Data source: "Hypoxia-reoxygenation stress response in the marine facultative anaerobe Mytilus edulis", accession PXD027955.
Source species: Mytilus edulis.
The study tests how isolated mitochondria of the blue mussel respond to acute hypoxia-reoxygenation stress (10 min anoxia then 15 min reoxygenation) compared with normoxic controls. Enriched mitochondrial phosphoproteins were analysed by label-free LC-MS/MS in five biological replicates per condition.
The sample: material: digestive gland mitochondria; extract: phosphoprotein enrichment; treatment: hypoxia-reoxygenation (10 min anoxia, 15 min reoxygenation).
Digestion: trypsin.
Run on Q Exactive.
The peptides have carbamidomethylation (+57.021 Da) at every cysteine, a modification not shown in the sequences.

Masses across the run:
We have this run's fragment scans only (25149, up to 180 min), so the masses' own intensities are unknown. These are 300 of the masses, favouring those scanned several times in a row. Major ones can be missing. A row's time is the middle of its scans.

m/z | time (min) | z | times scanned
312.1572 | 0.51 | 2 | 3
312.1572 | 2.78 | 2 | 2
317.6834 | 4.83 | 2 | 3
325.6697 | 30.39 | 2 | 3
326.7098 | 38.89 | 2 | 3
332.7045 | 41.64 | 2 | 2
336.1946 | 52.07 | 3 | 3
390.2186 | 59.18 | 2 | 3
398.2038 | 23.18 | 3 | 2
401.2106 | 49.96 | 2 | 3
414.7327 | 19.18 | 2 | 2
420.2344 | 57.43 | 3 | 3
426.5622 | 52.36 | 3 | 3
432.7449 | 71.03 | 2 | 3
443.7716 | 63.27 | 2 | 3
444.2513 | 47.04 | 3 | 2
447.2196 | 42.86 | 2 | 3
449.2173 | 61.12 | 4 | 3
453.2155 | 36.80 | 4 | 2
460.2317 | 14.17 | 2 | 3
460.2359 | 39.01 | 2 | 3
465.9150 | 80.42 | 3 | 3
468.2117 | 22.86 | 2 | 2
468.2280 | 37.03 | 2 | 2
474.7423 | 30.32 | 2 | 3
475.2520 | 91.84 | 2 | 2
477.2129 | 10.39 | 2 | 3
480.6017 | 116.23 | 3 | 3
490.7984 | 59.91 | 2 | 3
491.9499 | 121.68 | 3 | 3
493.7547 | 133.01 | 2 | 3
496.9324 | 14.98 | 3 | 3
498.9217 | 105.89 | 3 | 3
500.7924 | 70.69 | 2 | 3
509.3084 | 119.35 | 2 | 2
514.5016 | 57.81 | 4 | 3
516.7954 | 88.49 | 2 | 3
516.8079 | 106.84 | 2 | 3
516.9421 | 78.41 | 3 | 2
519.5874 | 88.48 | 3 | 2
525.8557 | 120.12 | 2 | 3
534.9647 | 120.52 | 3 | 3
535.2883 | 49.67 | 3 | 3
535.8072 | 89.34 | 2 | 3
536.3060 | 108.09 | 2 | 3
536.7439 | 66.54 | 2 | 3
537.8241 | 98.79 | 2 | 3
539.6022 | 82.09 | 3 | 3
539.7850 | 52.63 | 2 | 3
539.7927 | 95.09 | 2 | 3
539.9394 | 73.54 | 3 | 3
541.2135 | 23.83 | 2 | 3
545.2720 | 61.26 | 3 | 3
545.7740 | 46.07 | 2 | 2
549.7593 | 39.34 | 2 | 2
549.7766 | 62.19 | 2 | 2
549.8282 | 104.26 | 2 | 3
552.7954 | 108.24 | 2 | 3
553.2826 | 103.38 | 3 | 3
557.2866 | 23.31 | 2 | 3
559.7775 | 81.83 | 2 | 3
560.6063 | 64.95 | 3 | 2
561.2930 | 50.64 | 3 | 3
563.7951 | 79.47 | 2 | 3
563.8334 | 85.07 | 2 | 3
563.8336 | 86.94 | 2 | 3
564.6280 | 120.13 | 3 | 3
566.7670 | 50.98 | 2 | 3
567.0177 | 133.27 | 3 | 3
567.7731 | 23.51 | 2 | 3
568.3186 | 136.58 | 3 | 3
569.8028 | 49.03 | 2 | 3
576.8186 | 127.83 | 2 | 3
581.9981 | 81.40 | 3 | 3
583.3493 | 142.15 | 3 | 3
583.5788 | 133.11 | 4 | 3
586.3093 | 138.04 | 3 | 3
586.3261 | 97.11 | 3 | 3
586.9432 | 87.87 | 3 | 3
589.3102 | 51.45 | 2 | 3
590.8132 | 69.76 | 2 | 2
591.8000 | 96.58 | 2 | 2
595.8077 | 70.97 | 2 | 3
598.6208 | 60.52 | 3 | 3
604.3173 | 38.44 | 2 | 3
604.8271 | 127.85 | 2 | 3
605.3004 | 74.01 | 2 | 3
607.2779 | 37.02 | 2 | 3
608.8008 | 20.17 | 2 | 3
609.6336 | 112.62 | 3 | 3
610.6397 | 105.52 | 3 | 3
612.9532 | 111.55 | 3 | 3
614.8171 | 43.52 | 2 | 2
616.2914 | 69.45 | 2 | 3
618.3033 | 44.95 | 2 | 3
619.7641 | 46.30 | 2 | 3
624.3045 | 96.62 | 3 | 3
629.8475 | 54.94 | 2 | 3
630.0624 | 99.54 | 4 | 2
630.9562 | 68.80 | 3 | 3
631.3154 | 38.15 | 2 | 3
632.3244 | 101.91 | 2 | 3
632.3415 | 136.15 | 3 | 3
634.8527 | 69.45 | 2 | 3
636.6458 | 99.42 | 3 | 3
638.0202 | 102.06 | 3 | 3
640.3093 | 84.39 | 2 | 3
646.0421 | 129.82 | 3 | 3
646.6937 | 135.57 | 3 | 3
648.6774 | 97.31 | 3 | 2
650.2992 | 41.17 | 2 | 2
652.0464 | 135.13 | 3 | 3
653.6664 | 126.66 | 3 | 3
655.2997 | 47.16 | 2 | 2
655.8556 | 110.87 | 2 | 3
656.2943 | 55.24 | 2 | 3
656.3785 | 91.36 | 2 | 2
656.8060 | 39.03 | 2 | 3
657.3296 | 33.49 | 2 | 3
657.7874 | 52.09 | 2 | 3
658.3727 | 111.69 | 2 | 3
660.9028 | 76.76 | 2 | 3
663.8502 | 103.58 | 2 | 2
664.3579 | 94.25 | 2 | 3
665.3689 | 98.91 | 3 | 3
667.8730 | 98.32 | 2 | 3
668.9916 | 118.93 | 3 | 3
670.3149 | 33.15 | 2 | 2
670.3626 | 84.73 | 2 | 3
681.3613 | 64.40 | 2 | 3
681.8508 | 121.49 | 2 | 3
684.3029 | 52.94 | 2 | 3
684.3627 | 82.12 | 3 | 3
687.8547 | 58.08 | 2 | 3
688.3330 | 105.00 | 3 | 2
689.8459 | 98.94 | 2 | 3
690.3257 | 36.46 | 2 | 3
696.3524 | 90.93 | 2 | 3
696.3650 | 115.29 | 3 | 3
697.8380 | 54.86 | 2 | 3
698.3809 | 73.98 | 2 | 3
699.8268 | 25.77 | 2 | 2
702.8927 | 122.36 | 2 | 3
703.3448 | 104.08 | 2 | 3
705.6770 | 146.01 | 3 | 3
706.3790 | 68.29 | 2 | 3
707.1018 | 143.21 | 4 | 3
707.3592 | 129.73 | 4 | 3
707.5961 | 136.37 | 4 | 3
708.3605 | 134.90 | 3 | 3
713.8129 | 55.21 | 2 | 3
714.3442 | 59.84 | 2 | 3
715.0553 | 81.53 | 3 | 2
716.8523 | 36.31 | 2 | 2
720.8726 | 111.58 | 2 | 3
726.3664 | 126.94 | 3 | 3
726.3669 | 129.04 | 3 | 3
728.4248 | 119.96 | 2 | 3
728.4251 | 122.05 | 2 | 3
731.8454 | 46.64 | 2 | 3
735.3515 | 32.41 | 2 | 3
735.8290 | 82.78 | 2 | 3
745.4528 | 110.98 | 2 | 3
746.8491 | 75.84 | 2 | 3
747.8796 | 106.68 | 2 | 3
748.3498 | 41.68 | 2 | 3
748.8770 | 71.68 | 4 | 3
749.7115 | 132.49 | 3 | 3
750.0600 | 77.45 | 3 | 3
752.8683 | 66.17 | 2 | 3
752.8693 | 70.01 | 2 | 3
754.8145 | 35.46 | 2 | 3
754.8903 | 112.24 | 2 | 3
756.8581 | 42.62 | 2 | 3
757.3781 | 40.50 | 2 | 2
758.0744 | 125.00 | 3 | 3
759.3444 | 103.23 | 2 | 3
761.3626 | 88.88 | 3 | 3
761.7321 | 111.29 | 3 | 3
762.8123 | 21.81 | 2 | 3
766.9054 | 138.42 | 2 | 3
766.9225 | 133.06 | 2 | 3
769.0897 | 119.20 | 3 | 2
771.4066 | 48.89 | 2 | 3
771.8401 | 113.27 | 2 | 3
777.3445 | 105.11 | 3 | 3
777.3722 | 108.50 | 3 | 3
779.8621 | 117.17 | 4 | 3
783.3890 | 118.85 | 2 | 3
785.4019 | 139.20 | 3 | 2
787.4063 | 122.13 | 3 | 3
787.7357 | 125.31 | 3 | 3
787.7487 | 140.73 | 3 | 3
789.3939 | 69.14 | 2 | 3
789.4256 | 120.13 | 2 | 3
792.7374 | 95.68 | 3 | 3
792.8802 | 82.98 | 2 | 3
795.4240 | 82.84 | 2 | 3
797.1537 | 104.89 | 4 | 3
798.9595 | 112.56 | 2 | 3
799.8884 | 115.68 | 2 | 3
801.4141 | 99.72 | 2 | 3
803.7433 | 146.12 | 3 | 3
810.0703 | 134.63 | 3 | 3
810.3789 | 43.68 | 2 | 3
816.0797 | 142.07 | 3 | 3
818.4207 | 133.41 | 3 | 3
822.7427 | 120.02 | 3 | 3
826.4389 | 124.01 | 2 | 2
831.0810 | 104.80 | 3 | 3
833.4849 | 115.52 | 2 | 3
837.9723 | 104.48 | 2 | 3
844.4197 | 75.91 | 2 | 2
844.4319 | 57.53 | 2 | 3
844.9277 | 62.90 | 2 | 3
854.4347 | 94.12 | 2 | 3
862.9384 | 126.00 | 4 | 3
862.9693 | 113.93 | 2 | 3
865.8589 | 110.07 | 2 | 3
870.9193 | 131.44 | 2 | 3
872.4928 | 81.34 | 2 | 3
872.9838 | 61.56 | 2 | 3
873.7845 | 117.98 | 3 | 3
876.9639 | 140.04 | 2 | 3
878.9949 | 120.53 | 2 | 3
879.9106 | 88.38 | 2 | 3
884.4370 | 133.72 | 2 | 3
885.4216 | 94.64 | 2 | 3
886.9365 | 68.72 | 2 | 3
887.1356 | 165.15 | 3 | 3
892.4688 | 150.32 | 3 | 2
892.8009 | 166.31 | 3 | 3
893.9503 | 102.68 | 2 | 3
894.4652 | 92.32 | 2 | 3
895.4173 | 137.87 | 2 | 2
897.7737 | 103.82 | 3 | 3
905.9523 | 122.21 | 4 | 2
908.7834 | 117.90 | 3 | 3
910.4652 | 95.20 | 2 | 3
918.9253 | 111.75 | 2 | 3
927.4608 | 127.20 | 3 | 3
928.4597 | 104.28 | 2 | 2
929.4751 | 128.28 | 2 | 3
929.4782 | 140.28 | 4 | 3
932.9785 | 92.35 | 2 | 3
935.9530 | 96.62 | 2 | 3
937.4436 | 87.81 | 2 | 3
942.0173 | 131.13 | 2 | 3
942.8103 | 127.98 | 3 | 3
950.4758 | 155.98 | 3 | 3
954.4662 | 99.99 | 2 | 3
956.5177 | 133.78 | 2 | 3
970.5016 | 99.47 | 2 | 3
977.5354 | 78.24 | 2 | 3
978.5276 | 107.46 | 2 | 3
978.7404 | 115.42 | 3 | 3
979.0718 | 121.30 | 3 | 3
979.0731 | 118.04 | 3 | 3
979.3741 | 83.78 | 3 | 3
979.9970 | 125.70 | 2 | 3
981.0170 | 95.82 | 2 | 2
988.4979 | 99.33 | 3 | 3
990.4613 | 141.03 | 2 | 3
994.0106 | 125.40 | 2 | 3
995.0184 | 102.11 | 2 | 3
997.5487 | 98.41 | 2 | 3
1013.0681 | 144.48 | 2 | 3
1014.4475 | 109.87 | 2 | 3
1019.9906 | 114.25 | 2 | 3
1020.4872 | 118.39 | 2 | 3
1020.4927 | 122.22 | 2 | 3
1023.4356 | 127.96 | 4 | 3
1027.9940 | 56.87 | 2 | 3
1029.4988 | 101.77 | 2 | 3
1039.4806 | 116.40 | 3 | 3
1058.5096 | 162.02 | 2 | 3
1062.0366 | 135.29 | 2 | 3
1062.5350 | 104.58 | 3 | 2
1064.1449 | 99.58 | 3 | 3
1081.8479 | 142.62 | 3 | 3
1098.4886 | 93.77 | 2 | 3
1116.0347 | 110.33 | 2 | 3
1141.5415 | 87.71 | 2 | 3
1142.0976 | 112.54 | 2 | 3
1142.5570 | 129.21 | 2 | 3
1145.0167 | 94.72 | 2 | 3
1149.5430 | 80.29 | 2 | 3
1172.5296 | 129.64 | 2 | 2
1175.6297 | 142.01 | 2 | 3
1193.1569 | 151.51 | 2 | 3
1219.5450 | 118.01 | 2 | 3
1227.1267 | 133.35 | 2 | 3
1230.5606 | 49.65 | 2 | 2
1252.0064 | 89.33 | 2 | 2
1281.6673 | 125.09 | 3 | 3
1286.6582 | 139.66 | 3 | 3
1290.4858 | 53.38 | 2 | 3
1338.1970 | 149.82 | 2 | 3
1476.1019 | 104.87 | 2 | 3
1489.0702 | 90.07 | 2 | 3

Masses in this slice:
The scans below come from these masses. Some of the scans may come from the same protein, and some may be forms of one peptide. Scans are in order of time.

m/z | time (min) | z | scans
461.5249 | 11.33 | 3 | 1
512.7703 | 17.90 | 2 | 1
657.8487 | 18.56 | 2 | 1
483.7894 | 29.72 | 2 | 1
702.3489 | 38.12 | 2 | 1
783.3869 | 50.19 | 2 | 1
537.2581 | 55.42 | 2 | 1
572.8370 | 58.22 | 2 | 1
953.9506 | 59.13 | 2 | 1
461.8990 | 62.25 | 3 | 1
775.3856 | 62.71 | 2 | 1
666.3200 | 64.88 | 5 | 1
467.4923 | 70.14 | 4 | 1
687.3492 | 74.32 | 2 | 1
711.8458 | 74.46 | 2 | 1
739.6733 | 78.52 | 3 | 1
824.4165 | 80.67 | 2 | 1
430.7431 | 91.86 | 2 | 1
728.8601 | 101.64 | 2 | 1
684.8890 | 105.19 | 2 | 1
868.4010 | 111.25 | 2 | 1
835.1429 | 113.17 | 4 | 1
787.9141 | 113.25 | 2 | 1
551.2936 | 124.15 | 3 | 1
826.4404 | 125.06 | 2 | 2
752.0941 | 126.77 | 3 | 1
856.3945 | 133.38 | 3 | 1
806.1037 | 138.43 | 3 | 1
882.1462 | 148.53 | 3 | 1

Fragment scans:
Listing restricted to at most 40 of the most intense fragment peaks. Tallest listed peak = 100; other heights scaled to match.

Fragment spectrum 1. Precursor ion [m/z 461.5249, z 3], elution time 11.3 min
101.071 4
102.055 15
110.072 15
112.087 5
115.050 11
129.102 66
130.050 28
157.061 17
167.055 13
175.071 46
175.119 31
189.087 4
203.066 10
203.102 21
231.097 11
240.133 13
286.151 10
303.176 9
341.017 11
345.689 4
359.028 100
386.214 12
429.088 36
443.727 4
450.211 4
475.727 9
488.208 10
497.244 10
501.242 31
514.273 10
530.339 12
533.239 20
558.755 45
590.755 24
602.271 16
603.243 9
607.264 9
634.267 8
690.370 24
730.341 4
Peaks accounted for:
  175.07 a2
  558.76 y9-CH4SO^2
  501.24 y8-CH4SO^2
  175.12 y1
  590.76 y9^2
  533.24 y8^2
  602.27 y10-CH4SO^2
  386.21 y3-CH4SO
  286.15 y2-NH3
  203.07 b2
  514.27 y4-CH4SO
  488.21 internal-DDRT
  475.73 y7^2
  303.18 y2
  634.27 y10^2
  112.09 imm. R-NH3
  730.34 y6-CH4SO
  450.21 y3
  443.73 y7-CH4SO^2
  101.07 imm. Q
Rank 1: DSDDRTDQM[Oxidation]QR
Confidence in the match: high, 99%

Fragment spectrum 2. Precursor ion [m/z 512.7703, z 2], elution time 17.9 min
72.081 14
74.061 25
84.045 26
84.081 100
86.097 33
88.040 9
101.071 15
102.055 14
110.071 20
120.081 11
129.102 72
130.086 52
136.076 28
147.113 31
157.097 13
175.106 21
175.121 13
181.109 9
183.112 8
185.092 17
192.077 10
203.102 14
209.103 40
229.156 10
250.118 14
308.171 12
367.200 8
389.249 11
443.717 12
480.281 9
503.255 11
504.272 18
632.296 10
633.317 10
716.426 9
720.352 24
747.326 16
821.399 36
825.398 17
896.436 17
Peaks accounted for:
  84.08 imm. K-NH3
  129.10 y1-H2O
  130.09 y1-NH3
  86.10 imm. L/I
  147.11 y1
  136.08 imm. Y
  84.05 imm. E-H2O
  720.35 y6-H2O
  896.44 y8
  825.40 y7
  102.06 imm. E
  480.28 y4
  183.11 b2-NH3
  367.20 y3
Rank 1: KASEELGYK
Confidence in the match: high, 99%

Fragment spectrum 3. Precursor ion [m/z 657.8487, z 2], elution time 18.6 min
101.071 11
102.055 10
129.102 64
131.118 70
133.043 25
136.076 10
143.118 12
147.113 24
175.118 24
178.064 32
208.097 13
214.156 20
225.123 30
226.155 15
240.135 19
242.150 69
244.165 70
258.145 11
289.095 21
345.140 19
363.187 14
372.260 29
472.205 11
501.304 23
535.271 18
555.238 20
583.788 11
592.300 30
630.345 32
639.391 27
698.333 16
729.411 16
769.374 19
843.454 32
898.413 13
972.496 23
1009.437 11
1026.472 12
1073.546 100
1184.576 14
Peaks accounted for:
  1073.55 y9
  244.17 y2
  242.15 b2
  129.10 y1-H2O
  630.35 y5
  843.45 y7
  592.30 y10-H2O^2
  225.12 b2-NH3
  372.26 y3
  147.11 y1
  501.30 y4
  972.50 y8
  214.16 a2
  240.14 internal-EK-H2O
  345.14 internal-TEN
  729.41 y6
  226.16 y2-H2O
  1184.58 y10-NH3
  258.15 internal-EK
  472.21 internal-ENVE
  101.07 imm. Q
  102.06 imm. E
Rank 1: IQTENVEEKPK
Confidence in the match: high, 99%
Another precursor seems to contribute: CQQEAYTASEK [z=2] - b2 289.10, y3 363.19, y5 535.27, y6 698.33, y7 769.37, y8 898.41, y9 1026.47

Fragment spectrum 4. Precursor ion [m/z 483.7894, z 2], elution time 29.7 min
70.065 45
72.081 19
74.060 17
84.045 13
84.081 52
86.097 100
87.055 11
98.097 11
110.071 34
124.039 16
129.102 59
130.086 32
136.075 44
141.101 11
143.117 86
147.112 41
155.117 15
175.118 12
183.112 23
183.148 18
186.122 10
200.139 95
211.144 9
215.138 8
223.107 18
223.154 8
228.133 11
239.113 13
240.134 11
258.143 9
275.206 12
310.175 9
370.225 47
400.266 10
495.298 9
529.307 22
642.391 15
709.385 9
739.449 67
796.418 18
Peaks accounted for:
  86.10 imm. L/I
  200.14 a2
  739.45 y6
  84.08 imm. K-NH3
  370.23 y6^2
  70.07 imm. P
  529.31 y4
  183.15 internal-LP-CO
  642.39 y5
  84.05 imm. E-H2O
  175.12 y1
  87.06 a1
  228.13 b2
  240.13 internal-EK-H2O
  400.27 y3
  211.14 internal-LP
  258.14 internal-EK
Rank 1: NLPIEKPR
Confidence in the match: fairly high, 85%

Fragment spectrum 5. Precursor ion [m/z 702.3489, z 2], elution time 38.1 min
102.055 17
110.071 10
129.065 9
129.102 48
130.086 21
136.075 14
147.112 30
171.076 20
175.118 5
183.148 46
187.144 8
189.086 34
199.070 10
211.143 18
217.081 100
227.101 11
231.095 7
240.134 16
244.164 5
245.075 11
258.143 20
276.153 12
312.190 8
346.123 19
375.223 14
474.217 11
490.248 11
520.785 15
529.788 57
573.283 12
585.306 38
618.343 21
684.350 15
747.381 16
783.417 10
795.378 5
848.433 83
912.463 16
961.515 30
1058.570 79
Peaks accounted for:
  217.08 b2
  848.43 y7
  1058.57 y9
  529.79 y9^2
  129.10 y1-H2O
  183.15 internal-PI-CO
  585.31 y10-H2O^2
  189.09 a2
  961.52 y8
  147.11 y1
  618.34 y5
  130.09 y1-NH3
  258.14 y2-H2O
  346.12 b3
  211.14 internal-PI
  102.06 imm. E
  747.38 y6
  520.79 y9-H2O^2
  684.35 internal-PITEKD
  375.22 y3
  276.15 y2
  245.08 internal-DE
  474.22 internal-TEKD
  227.10 internal-EP
  490.25 y4
  199.07 b2-H2O
  312.19 internal-PIT
  231.10 internal-TE
Rank 1: TDEPITEKDVEK
Confidence in the match: high, 99%

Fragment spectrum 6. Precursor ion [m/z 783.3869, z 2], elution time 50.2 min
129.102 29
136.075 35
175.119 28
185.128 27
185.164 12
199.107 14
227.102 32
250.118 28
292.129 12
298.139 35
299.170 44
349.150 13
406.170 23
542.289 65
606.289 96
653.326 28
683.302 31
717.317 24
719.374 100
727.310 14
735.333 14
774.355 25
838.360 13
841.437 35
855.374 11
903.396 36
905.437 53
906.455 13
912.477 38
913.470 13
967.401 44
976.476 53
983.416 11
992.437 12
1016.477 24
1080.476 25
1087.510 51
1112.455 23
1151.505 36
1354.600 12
Peaks accounted for:
  606.29 y5
  542.29 y5-CH4SO
  976.48 y9
  905.44 y8
  1087.51 y10-NH3
  299.17 b3
  912.48 y9-CH4SO
  841.44 y8-CH4SO
  136.08 imm. Y
  129.10 y1-H2O
  185.13 b2
  717.32 y6-H2O
  406.17 internal-NYQ
  735.33 y6
  349.15 internal-ANY
Rank 1: IANYQAGIEPNM[Oxidation]TK
Confidence in the match: fairly high, 90%

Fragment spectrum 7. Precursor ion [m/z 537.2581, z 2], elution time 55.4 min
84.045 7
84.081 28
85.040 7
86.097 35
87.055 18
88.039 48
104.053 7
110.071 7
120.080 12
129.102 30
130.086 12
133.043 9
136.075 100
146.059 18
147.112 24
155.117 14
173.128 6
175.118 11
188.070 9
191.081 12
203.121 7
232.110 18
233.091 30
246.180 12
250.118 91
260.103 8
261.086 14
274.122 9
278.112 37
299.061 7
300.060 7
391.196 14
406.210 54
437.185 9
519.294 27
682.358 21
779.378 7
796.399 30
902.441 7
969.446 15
Peaks accounted for:
  136.08 imm. Y
  250.12 a2
  406.21 y3
  278.11 b2
  86.10 imm. L/I
  796.40 y6
  129.10 y1-H2O
  84.08 imm. K-NH3
  519.29 y4
  147.11 y1
  682.36 y5
  87.06 a1
  261.09 b2-NH3
  391.20 internal-NYI
  130.09 y1-NH3
  246.18 y2
  133.04 imm. C(cam)
  437.19 internal-YIC
  274.12 internal-IC
  260.10 b2-H2O
  779.38 y6-NH3
Rank 1: NYNYICVK
Confidence in the match: high, 99%

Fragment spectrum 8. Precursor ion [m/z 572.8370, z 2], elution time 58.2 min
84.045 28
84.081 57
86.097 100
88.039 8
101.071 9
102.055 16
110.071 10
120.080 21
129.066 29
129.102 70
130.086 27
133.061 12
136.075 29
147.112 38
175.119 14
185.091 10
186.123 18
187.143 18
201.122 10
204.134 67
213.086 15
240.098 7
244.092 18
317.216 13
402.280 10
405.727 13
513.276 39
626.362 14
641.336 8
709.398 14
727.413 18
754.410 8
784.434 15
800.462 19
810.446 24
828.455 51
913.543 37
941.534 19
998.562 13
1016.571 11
Peaks accounted for:
  86.10 imm. L/I
  129.10 y1-H2O
  204.13 y2
  84.08 imm. K-NH3
  828.46 b7
  513.28 b4
  147.11 y1
  913.54 a8
  84.05 imm. Q-NH3
  130.09 y1-NH3
  810.45 b7-H2O
  800.46 a7
  941.53 b8
  727.41 b6
  186.12 y2-H2O
  244.09 internal-QD
  626.36 b5
  709.40 b6-H2O
  317.22 y3
  405.73 b7-H2O^2
  998.56 b9
  101.07 imm. Q
  88.04 imm. D
Rank 1: RLQDLTTIGK
Confidence in the match: high, 99%

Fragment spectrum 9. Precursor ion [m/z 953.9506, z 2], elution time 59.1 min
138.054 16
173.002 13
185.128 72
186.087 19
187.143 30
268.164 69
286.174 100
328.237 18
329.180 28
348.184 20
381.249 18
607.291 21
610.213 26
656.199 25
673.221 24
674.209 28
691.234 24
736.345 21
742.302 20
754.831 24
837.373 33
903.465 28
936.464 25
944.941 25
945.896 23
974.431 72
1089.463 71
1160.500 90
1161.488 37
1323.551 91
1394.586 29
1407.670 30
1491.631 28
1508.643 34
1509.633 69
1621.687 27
Peaks accounted for:
  286.17 b3
  1323.55 y11
  1160.50 y10
  185.13 b2
  974.43 y8
  1089.46 y9
  268.16 b3-H2O
  1508.64 y13
  837.37 y7
  1394.59 y12
  1491.63 y13-NH3
  329.18 internal-TLN
  944.94 prec-H2O^2
  754.83 y13^2
  607.29 y5
  348.18 y3
  186.09 internal-NA
  381.25 b4-H2O
Rank 1: LATLNAYADHTEMQNSK
Confidence in the match: high, 99%

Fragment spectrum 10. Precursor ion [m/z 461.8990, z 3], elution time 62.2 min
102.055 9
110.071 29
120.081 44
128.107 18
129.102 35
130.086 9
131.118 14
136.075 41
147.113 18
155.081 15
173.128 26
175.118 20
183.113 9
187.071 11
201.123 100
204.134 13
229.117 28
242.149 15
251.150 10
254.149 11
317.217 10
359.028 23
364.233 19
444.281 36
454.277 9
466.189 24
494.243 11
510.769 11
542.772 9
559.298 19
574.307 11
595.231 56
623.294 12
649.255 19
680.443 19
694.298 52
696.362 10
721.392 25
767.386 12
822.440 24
Peaks accounted for:
  120.08 imm. F
  110.07 imm. H
  175.12 y1
  559.30 y5-CH4SO
  623.29 y5
  510.77 y10-CH4SO^2
  494.24 y9^2
  187.07 b2
  102.06 a1
  542.77 y10^2
Rank 1: EGLPGVAHGM[Oxidation]FPR
Confidence in the match: fairly high, 90%

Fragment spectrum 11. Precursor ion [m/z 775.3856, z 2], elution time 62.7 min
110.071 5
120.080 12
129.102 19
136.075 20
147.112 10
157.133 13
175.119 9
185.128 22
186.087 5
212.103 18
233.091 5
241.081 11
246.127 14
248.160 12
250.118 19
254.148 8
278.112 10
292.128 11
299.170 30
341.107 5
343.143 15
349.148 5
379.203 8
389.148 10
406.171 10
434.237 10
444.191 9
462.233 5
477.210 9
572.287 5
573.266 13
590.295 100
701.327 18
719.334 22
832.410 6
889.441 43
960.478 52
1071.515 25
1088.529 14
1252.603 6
Against scan 6, the neutral mass is about 16.00 Da lighter. Shared peaks include that scan's b2 and b3. Moved by the same mass: scan 6's y6 to 719.33, y8 to 889.44.
Peaks accounted for:
  590.30 b5
  960.48 b9
  889.44 y8
  299.17 b3
  1071.52 y10-NH3
  185.13 b2
  719.33 y6
  136.08 imm. Y
  250.12 internal-NY-CO
  129.10 y1-H2O
  212.10 internal-PN
  701.33 b7-NH3
  343.14 internal-PNM
  1088.53 y10
  573.27 b5-NH3
  157.13 a2
  248.16 y2
  292.13 internal-YQ
  278.11 internal-NY
  406.17 internal-NYQ
  434.24 a4
  147.11 y1
  477.21 internal-ANYQ
  444.19 internal-PNMT
  379.20 y3
  832.41 y7
  186.09 internal-AN
  349.15 internal-ANY
  572.29 b5-H2O
  462.23 b4
Rank 1: IANYQAGIEPNMTK
Confidence in the match: high, 99%

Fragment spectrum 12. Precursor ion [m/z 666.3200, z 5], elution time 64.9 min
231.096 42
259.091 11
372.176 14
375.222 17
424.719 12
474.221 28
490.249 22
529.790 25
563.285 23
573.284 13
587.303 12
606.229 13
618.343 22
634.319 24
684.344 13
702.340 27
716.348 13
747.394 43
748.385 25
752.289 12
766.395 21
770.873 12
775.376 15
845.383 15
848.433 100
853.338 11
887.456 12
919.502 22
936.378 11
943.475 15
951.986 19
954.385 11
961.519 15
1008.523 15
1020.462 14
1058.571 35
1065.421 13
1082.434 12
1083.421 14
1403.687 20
Against scan 5, the neutral mass is about 1923.88 Da heavier. Shared peaks include scan 5's y3, y4, y5, y6, y7, y8, y9 and y9^2.
Peaks accounted for:
  848.43 y7
  747.39 y6
  231.10 b2
  1058.57 y9
  474.22 internal-KTDE
  702.34 y12^2
  529.79 y9^2
  490.25 y4
  618.34 y5
  766.40 y13^2
  1403.69 y12
  951.99 y16^2
  375.22 y3
  943.48 y16-NH3^2
  1008.52 y17^2
  961.52 y8
  1083.42 b9
  372.18 internal-IEE
  1065.42 b9-H2O
  887.46 y15^2
  424.72 y7^2
  259.09 internal-EE
Rank 1: TEENNHEQTTQIEEIKTDEPITEKDVEK
Confidence in the match: high, 98%

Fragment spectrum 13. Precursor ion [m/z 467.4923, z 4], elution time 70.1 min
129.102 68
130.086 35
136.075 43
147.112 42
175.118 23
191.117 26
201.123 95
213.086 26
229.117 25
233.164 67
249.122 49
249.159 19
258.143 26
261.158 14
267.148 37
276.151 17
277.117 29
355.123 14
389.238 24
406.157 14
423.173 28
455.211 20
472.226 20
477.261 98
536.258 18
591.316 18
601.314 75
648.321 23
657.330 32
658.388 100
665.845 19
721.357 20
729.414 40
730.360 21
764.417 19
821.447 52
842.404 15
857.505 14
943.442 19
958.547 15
Peaks accounted for:
  601.31 y5
  129.10 y1-H2O
  233.16 a2
  147.11 y1
  729.41 y6
  130.09 y1-NH3
  657.33 y11-NH3^2
  258.14 y2-H2O
  389.24 y3
  730.36 y12^2
  455.21 internal-PDIE
  721.36 y12-H2O^2
  665.85 y11^2
  276.15 y2
  958.55 y8
  857.51 y7
  261.16 b2
Rank 1: LFFEQDETKKPDIEK
Confidence in the match: high, 99%

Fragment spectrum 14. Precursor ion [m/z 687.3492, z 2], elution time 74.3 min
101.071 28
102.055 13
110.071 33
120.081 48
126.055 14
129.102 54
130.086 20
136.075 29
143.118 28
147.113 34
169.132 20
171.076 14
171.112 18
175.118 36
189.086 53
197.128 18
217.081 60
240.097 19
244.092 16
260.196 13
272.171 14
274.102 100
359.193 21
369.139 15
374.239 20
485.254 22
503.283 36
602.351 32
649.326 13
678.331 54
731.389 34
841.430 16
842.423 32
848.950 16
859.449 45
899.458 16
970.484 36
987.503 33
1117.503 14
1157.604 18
Peaks accounted for:
  274.10 b3
  217.08 b2
  129.10 y1-H2O
  189.09 a2
  859.45 y7
  970.48 y8-NH3
  503.28 y4
  731.39 y6
  147.11 y1
  987.50 y8
  842.42 y7-NH3
  602.35 y5
  143.12 internal-GL-CO
  101.07 imm. Q
  485.25 y8-H2O^2
  374.24 y3
  130.09 y1-NH3
  171.11 internal-GL
  1157.60 y10
  244.09 internal-EN
  841.43 y7-H2O
  102.06 imm. E
  260.20 y2
Rank 1: SEGLQQEVENLK
Confidence in the match: high, 99%

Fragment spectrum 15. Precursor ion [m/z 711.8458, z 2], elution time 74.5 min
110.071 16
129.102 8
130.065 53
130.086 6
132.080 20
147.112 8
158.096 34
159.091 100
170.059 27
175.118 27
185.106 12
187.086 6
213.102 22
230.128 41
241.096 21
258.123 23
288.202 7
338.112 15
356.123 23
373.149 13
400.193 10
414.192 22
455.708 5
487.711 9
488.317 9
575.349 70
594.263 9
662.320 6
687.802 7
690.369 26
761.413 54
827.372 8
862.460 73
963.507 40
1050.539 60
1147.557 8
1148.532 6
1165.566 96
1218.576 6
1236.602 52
Peaks accounted for:
  159.09 imm. W
  1165.57 y11
  862.46 y8
  575.35 y5
  1050.54 y10
  761.41 y7
  1236.60 y12
  230.13 a2
  963.51 y9
  175.12 y1
  690.37 y6
  258.12 b2
  373.15 b3
  488.32 y4
  1147.56 y11-H2O
  288.20 y2
  1148.53 y11-NH3
Rank 1: WADSTTADSSLIR
Confidence in the match: high, 99%

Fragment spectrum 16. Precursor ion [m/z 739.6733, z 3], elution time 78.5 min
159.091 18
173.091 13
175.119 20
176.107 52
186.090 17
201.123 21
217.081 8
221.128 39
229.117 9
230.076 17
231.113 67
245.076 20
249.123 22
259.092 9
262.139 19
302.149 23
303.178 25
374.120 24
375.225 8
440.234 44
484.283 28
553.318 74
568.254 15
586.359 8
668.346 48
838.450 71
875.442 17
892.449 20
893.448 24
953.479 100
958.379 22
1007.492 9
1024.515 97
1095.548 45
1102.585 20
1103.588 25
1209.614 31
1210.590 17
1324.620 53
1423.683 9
Peaks accounted for:
  953.48 y8
  1024.52 y9
  553.32 y4
  838.45 y7
  231.11 b2-H2O
  1324.62 y12
  668.35 y5
  1095.55 y10
  440.23 y3
  221.13 a2
  303.18 y2
  374.12 internal-DEE
  302.15 b3-H2O
  249.12 b2
  201.12 internal-EV-CO
  245.08 internal-DE
  175.12 y1
  230.08 internal-DN
  173.09 internal-TA
  1007.49 y9-NH3
  259.09 internal-EE
  1423.68 y13
  229.12 internal-EV
  217.08 internal-TD
Rank 1: FTATDEEVDNAADVADIHQR
Confidence in the match: high, 99%

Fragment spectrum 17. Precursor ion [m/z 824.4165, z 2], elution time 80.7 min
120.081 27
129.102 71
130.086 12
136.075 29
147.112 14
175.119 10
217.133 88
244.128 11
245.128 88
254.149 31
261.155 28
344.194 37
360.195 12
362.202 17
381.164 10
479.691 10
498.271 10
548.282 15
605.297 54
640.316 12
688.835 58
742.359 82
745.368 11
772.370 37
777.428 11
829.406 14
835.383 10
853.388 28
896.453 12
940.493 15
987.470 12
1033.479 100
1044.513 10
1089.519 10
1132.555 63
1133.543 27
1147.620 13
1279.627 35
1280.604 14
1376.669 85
Peaks accounted for:
  1033.48 y8
  245.13 internal-PF
  217.13 internal-PF-CO
  1376.67 y11
  742.36 y6
  129.10 y1-H2O
  1132.56 y9
  688.84 y11^2
  605.30 y5
  772.37 internal-PFVYQH
  344.19 y3-H2O
  1279.63 y10
  254.15 b3-H2O
  136.08 imm. Y
  853.39 y7-NH3
  261.16 y2
  120.08 imm. F
  362.20 y3
  548.28 y4
  147.11 y1
  130.09 y1-NH3
  640.32 y10^2
  244.13 y2-NH3
  381.16 internal-HGW
  498.27 b5-H2O
Rank 1: ASLPFVYQHGWTNK
Confidence in the match: high, 99%

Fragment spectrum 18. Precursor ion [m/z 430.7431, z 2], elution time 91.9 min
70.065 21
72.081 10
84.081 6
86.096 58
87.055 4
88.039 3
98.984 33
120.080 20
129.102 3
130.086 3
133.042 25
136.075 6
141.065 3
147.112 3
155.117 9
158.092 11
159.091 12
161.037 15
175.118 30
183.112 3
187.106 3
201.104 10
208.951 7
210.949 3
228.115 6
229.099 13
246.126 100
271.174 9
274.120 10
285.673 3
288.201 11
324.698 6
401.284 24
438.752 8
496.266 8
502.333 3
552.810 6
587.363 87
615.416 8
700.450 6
Peaks accounted for: nothing assigned
Rank 1: no reliable match

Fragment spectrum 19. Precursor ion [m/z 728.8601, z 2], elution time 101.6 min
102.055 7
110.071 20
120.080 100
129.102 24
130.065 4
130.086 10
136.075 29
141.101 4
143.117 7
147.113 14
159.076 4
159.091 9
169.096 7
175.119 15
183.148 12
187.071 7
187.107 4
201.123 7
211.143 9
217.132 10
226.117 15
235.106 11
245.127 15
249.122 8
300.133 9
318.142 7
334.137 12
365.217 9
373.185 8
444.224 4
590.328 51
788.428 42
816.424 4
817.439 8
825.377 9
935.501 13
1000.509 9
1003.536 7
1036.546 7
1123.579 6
Peaks accounted for:
  120.08 imm. F
  590.33 y5
  788.43 y7
  129.10 y1-H2O
  226.12 internal-PQ
  245.13 internal-FP
  147.11 y1
  935.50 y8
  334.14 b3
  235.11 internal-FS
  217.13 internal-FP-CO
  130.09 y1-NH3
  365.22 y3
  373.19 internal-PQF
  249.12 internal-TF
  187.07 b2
  1036.55 y9
  201.12 y2-NH3
  1123.58 y10
  444.22 internal-PQFA
  159.08 a2
Rank 1: ADFSTFPTPQFAK
Confidence in the match: high, 99%

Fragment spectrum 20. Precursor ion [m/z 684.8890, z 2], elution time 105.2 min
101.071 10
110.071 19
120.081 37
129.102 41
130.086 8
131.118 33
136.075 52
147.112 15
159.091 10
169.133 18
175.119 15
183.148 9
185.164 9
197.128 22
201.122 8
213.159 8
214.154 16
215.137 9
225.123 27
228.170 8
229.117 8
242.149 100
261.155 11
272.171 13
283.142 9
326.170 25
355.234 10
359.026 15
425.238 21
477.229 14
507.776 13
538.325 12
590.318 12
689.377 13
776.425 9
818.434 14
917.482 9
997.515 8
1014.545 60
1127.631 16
Peaks accounted for:
  242.15 b2
  1014.55 y9
  129.10 y1-H2O
  225.12 b2-NH3
  326.17 internal-PVE
  197.13 internal-PV
  425.24 internal-PVEV
  169.13 internal-PV-CO
  1127.63 y10
  214.15 a2
  147.11 y1
  477.23 y4
  689.38 y6
  507.78 y9^2
  538.33 internal-PVEVL
  590.32 y5
  261.16 y2
  355.23 b3
  101.07 imm. Q
  215.14 internal-LT
  185.16 internal-VL-CO
  917.48 y8
  229.12 internal-VE
  201.12 internal-VE-CO
  130.09 y1-NH3
  213.16 internal-VL
  997.52 y9-NH3
Rank 1: LQLPVEVLTDNK
Confidence in the match: high, 99%

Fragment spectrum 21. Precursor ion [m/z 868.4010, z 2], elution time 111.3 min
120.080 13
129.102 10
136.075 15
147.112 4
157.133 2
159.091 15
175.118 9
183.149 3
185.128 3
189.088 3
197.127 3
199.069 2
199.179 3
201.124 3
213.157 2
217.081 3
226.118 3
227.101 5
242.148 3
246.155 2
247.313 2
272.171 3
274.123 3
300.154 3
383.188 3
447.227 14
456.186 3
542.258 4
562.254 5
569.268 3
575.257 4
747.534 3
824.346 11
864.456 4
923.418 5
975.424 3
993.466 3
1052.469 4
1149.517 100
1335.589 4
Peaks accounted for:
  1149.52 y10
  159.09 imm. W
  447.23 y4
  120.08 imm. F
  824.35 y7
  175.12 y1
  227.10 internal-PE
  923.42 y8
  562.25 y5
  1335.59 y11
  575.26 y10^2
  1052.47 y9
  569.27 b5-H2O
  189.09 internal-DT-CO
  300.15 b3
  217.08 internal-DT
  185.13 b2
  383.19 b4-H2O
  157.13 a2
  199.07 internal-DT-H2O
  246.16 y2
Rank 1: IADTWPEVFDDSNAR
Confidence in the match: high, 99%

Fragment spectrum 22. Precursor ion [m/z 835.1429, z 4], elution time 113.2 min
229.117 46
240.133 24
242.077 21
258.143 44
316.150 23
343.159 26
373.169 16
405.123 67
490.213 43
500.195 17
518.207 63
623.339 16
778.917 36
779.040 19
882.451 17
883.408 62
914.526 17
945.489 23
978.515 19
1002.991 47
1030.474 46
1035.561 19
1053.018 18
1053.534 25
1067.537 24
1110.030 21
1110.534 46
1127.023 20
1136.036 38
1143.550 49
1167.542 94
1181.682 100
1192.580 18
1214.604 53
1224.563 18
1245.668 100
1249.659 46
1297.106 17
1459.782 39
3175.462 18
Peaks accounted for:
  1245.67 y11
  1167.54 y20^2
  405.12 b4
  518.21 b5
  1002.99 y17^2
  1110.53 y19^2 isotope
  258.14 internal-SGI
  490.21 a5
  240.13 internal-SGI-H2O
  316.15 internal-SDL
  1110.03 y19^2
  978.52 y8
  500.20 b5-H2O
  373.17 internal-LDSG
  623.34 y11^2
Rank 1: SDSDLLDSGIDDVDEEEEKPGIFNRPM[Oxidation]LGK at M+1
Confidence in the match: fairly high, 85%

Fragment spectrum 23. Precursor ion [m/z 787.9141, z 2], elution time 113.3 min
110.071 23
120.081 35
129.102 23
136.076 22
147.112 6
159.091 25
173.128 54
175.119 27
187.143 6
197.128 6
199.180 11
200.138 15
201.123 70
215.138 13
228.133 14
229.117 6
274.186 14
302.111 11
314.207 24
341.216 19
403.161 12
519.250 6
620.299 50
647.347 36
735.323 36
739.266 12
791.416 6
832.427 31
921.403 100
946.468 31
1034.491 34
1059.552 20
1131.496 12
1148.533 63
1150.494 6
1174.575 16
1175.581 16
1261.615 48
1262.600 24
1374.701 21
Peaks accounted for:
  921.40 y8
  201.12 b2
  1148.53 y10
  173.13 a2
  620.30 y6
  1261.62 y11
  735.32 y7
  1034.49 y9
  175.12 y1
  159.09 imm. W
  314.21 b3
  1374.70 y12
  341.22 internal-ILN
  200.14 internal-LN-CO
  228.13 internal-LN
  1131.50 y10-NH3
  403.16 internal-WDT
  302.11 internal-WD
  519.25 y5
Rank 1: TVILNIWDTAGSER
Confidence in the match: high, 99%

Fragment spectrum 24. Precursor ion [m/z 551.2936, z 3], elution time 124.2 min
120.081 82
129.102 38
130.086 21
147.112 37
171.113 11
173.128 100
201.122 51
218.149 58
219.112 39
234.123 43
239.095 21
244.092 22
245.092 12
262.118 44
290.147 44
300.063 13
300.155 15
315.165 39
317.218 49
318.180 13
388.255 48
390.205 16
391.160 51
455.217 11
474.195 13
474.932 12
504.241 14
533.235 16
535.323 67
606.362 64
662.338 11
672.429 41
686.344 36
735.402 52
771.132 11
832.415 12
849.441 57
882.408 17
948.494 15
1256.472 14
Peaks accounted for:
  173.13 a2
  120.08 imm. F
  535.32 y5
  606.36 y6
  218.15 y2
  849.44 y8
  735.40 y7
  391.16 internal-NFE
  201.12 b2
  317.22 y3
  388.26 y4
  290.15 internal-AFA
  262.12 internal-NF
  234.12 internal-NF-CO
  315.17 b3
  219.11 internal-AF
  129.10 y1-H2O
  147.11 y1
  686.34 b6-H2O
  244.09 internal-NE
  130.09 y1-NH3
  504.24 internal-NFEL
  318.18 internal-FAV
  832.42 y8-NH3
  171.11 internal-AV
Rank 1: TVNFELVNEAFAVAK
Confidence in the match: high, 99%

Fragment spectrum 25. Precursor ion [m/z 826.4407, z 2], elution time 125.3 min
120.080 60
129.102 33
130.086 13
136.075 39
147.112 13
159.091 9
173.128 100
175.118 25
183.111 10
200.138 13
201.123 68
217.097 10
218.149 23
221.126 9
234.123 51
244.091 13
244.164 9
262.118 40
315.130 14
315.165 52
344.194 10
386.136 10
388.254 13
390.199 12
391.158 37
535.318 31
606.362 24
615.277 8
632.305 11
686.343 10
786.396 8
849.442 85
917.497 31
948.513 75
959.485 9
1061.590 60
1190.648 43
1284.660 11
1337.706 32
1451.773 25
Same neutral mass as scan 24, in a different charge state. Shared peaks include that scan's b2, b3, y1, y2, y4, y5, y6 and y8.
Peaks accounted for:
  173.13 a2
  849.44 y8
  948.51 y9
  201.12 b2
  1061.59 y10
  120.08 imm. F
  315.17 b3
  234.12 internal-NF-CO
  1190.65 y11
  262.12 internal-NF
  391.16 internal-NFE
  129.10 y1-H2O
  1337.71 y12
  535.32 y5
  606.36 y6
  218.15 y2
  315.13 internal-NEA
  130.09 y1-NH3
  147.11 y1
  388.25 y4
  244.09 internal-NE
  200.14 y2-H2O
  390.20 internal-FEL
  183.11 b2-H2O
  686.34 b6-H2O
  786.40 b7-NH3
Rank 1: TVNFELVNEAFAVAK
Confidence in the match: high, 99%

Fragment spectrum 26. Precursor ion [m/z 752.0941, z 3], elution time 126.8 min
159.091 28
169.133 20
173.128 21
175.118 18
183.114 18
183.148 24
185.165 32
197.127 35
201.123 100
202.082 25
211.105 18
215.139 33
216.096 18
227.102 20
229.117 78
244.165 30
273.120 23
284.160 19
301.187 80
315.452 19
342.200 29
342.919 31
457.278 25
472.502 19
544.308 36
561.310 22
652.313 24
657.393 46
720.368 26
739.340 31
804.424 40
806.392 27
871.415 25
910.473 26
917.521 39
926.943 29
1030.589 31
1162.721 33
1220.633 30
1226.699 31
Peaks accounted for:
  201.12 a2
  301.19 y3
  229.12 b2
  657.39 y7
  804.42 y8
  917.52 y9
  544.31 y6
  197.13 internal-PV
  1162.72 y12-CH4SO
  1226.70 y12
  1030.59 y10
  244.17 y2
  342.20 b3
  457.28 y5
  202.08 internal-NS
  273.12 internal-SGGA
  169.13 internal-PV-CO
  284.16 y3-NH3
  211.11 b2-H2O
Rank 1: EVILSGGAVNSPVLLM[Oxidation]LSGVGPK at M+1
Confidence in the match: fairly high, 95%

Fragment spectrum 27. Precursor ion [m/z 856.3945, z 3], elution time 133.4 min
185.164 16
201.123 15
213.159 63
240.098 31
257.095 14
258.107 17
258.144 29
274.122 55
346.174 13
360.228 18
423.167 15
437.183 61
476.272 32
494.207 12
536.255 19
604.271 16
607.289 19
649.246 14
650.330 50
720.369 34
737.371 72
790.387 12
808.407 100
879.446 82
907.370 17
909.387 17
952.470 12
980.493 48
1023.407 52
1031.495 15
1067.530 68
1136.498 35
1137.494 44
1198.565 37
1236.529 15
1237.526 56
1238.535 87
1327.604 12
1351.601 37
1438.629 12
Peaks accounted for: nothing assigned
Rank 1: not identified
A peptide near this m/z would explain some peaks: LCYVALDFEQEMSTAASSSSLEK [z=3] - b2 274.12, b3 437.18, y4 476.27, b4 536.26, b5 607.29, y7 737.37, y8 808.41, y9 879.45, y10 980.49, y12 1198.57, y13 1327.60

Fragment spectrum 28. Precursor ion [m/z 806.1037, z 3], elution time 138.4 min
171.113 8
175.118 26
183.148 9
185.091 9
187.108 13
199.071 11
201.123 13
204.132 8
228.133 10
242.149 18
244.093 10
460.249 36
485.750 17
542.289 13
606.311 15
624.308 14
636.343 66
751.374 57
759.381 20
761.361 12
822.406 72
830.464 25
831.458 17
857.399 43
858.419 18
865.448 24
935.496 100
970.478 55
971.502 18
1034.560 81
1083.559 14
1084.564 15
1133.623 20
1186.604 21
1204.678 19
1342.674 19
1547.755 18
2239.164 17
Peaks accounted for:
  935.50 y8
  1034.56 y9
  822.41 y7
  636.34 y5
  751.37 y6
  970.48 b9
  857.40 b8
  175.12 y1
  1133.62 y10
  1204.68 y11
  242.15 internal-LQ
  485.75 b9^2
  1084.56 b10 isotope
  606.31 b11^2
  1083.56 b10
  542.29 b10^2
  244.09 b3
  171.11 internal-AV
Rank 1: GADIKQEDILQAVVIADTFNVR at M+1
Confidence in the match: high, 99%

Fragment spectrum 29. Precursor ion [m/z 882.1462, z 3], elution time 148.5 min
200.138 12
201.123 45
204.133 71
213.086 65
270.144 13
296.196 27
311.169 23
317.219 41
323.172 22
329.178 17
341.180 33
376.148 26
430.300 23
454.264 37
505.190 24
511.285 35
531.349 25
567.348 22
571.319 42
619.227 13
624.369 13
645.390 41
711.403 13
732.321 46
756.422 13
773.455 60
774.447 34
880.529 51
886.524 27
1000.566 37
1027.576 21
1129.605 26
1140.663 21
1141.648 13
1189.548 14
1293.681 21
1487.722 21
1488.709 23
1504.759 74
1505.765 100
Peaks accounted for:
  1505.77 y13 isotope
  1504.76 y13
  204.13 y2
  213.09 internal-PD
  773.46 y7
  732.32 internal-PDYENI
  201.12 b2
  645.39 y6
  317.22 y3
  454.26 b5-H2O
  1000.57 y9
  296.20 b3-H2O
  886.52 y8
  1129.61 y10
  376.15 internal-PDY
  531.35 y5
  505.19 internal-PDYE
  311.17 internal-NTL-H2O
  430.30 y4
  567.35 b6-H2O
  1027.58 b11
  1140.66 b12
  1487.72 y13-NH3
  329.18 internal-NTL
  624.37 b7-H2O
  711.40 b8-H2O
  756.42 y7-NH3
Rank 1: LSLSALGSLANLPDYENIQNTLLGK
Confidence in the match: high, 99%

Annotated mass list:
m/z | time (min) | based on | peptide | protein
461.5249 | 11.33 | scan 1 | DSDDRTDQM[Oxidation]QR | Dynactin subunit 1 (A0A8S3PUC1)
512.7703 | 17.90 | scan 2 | KASEELGYK | Glucose dehydrogenase [FAD, quinone] (A0A8S3SND2)
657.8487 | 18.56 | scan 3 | IQTENVEEKPK | Ubiquinone biosynthesis protein (A0A8S3TB03)
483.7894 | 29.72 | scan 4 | NLPIEKPR | RAB24 (A0A8S3T218)
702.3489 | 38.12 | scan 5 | TDEPITEKDVEK | Uncharacterized protein (A0A8S3TCP7)
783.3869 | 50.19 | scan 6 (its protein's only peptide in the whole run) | IANYQAGIEPNM[Oxidation]TK | SLC12A4_6 (A0A8S3VH39) (rests on one peptide)
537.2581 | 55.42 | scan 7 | NYNYICVK | MRC (A0A8S3SIN1)
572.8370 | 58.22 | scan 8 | RLQDLTTIGK | Ubiquinone biosynthesis protein (A0A8S3TB03)
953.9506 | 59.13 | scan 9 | LATLNAYADHTEMQNSK | Uncharacterized protein (A0A8S3TCP7)
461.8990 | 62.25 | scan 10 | EGLPGVAHGM[Oxidation]FPR | Ubiquinone biosynthesis protein (A0A8S3TB03)
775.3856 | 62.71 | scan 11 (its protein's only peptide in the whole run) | IANYQAGIEPNMTK | SLC12A4_6 (A0A8S3VH39) (rests on one peptide)
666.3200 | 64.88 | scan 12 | TEENNHEQTTQIEEIKTDEPITEKDVEK | Uncharacterized protein (A0A8S3TCP7)
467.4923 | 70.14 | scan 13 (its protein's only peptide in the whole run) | LFFEQDETKKPDIEK | GST C-terminal domain-containing protein (A0A8S3U0Z7) (rests on one peptide)
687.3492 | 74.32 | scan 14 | SEGLQQEVENLK | Dynactin subunit 1 (A0A8S3PUC1)
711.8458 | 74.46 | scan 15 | WADSTTADSSLIR | MRC (A0A8S3SIN1)
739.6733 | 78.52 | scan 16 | FTATDEEVDNAADVADIHQR | ATP-binding cassette sub-family B member 6 (A0A8S3V123)
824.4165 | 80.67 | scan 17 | ASLPFVYQHGWTNK | Ubiquinone biosynthesis protein (A0A8S3TB03)
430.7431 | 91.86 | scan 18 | unknown | -
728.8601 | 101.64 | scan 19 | ADFSTFPTPQFAK | Dynactin subunit 1 (A0A8S3PUC1)
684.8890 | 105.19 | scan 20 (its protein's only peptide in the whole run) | LQLPVEVLTDNK | Translation initiation factor eIF2B subunit epsilon (A0A8S3UD91) (rests on one peptide)
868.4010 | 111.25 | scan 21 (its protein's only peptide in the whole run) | IADTWPEVFDDSNAR | L-threonine 3-dehydrogenase, mitochondrial (A0A8S3S1N7) (rests on one peptide)
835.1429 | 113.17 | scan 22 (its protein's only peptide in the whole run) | SDSDLLDSGIDDVDEEEEKPGIFNRPM[Oxidation]LGK at M+1 | USH1G (A0A8S3SDN2) (rests on one peptide)
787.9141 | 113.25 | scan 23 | TVILNIWDTAGSER | RAB24 (A0A8S3T218)
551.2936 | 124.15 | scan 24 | TVNFELVNEAFAVAK | GPR139 (A0A8S3VDY2)
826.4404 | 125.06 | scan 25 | TVNFELVNEAFAVAK | GPR139 (A0A8S3VDY2)
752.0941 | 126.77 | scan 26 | EVILSGGAVNSPVLLM[Oxidation]LSGVGPK at M+1 | Glucose dehydrogenase [FAD, quinone] (A0A8S3SND2)
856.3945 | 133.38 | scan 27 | unknown | -
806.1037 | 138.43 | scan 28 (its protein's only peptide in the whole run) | GADIKQEDILQAVVIADTFNVR at M+1 | Translation initiation factor eIF2B subunit epsilon (A0A8S3UD91) (rests on one peptide)
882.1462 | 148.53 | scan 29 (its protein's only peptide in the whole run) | LSLSALGSLANLPDYENIQNTLLGK | Mitochondrial-processing peptidase subunit alpha (A0A8S3U0A7) (rests on one peptide)

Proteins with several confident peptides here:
- Scans 1, 14 and 19: 3 peptides of Dynactin subunit 1 (MEDL_2336, A0A8S3PUC1). These scans cover residues 372-383, 1077-1087 and 1281-1293 of its 1593 residues.
- Scans 2 and 26: 2 peptides of Glucose dehydrogenase [FAD, quinone] (MEDL_35657, A0A8S3SND2). These scans cover residues 37-45 and 351-373 of its 674 residues.
- Scans 3, 8, 10 and 17: 4 peptides of Ubiquinone biosynthesis protein (MEDL_40798, A0A8S3TB03). These scans cover residues 57-70, 79-91, 114-124 and 223-232 of its 238 residues.
- Scans 4 and 23: 2 peptides of RAB24 (MEDL_37795, A0A8S3T218). These scans cover residues 59-72 and 181-188 of its 209 residues.
- Scans 5, 9 and 12: 3 peptides of Uncharacterized protein (MEDL_41114, A0A8S3TCP7). These scans cover residues 34-61 and 279-295 of its 303 residues.
- Scans 7 and 15: 2 peptides of MRC (MEDL_31653, A0A8S3SIN1). These scans cover residues 271-278 and 367-379 of its 584 residues.
- Scans 20 and 28: 2 peptides of Translation initiation factor eIF2B subunit epsilon (MEDL_52497, A0A8S3UD91). These scans cover residues 9-30 and 198-209 of its 682 residues.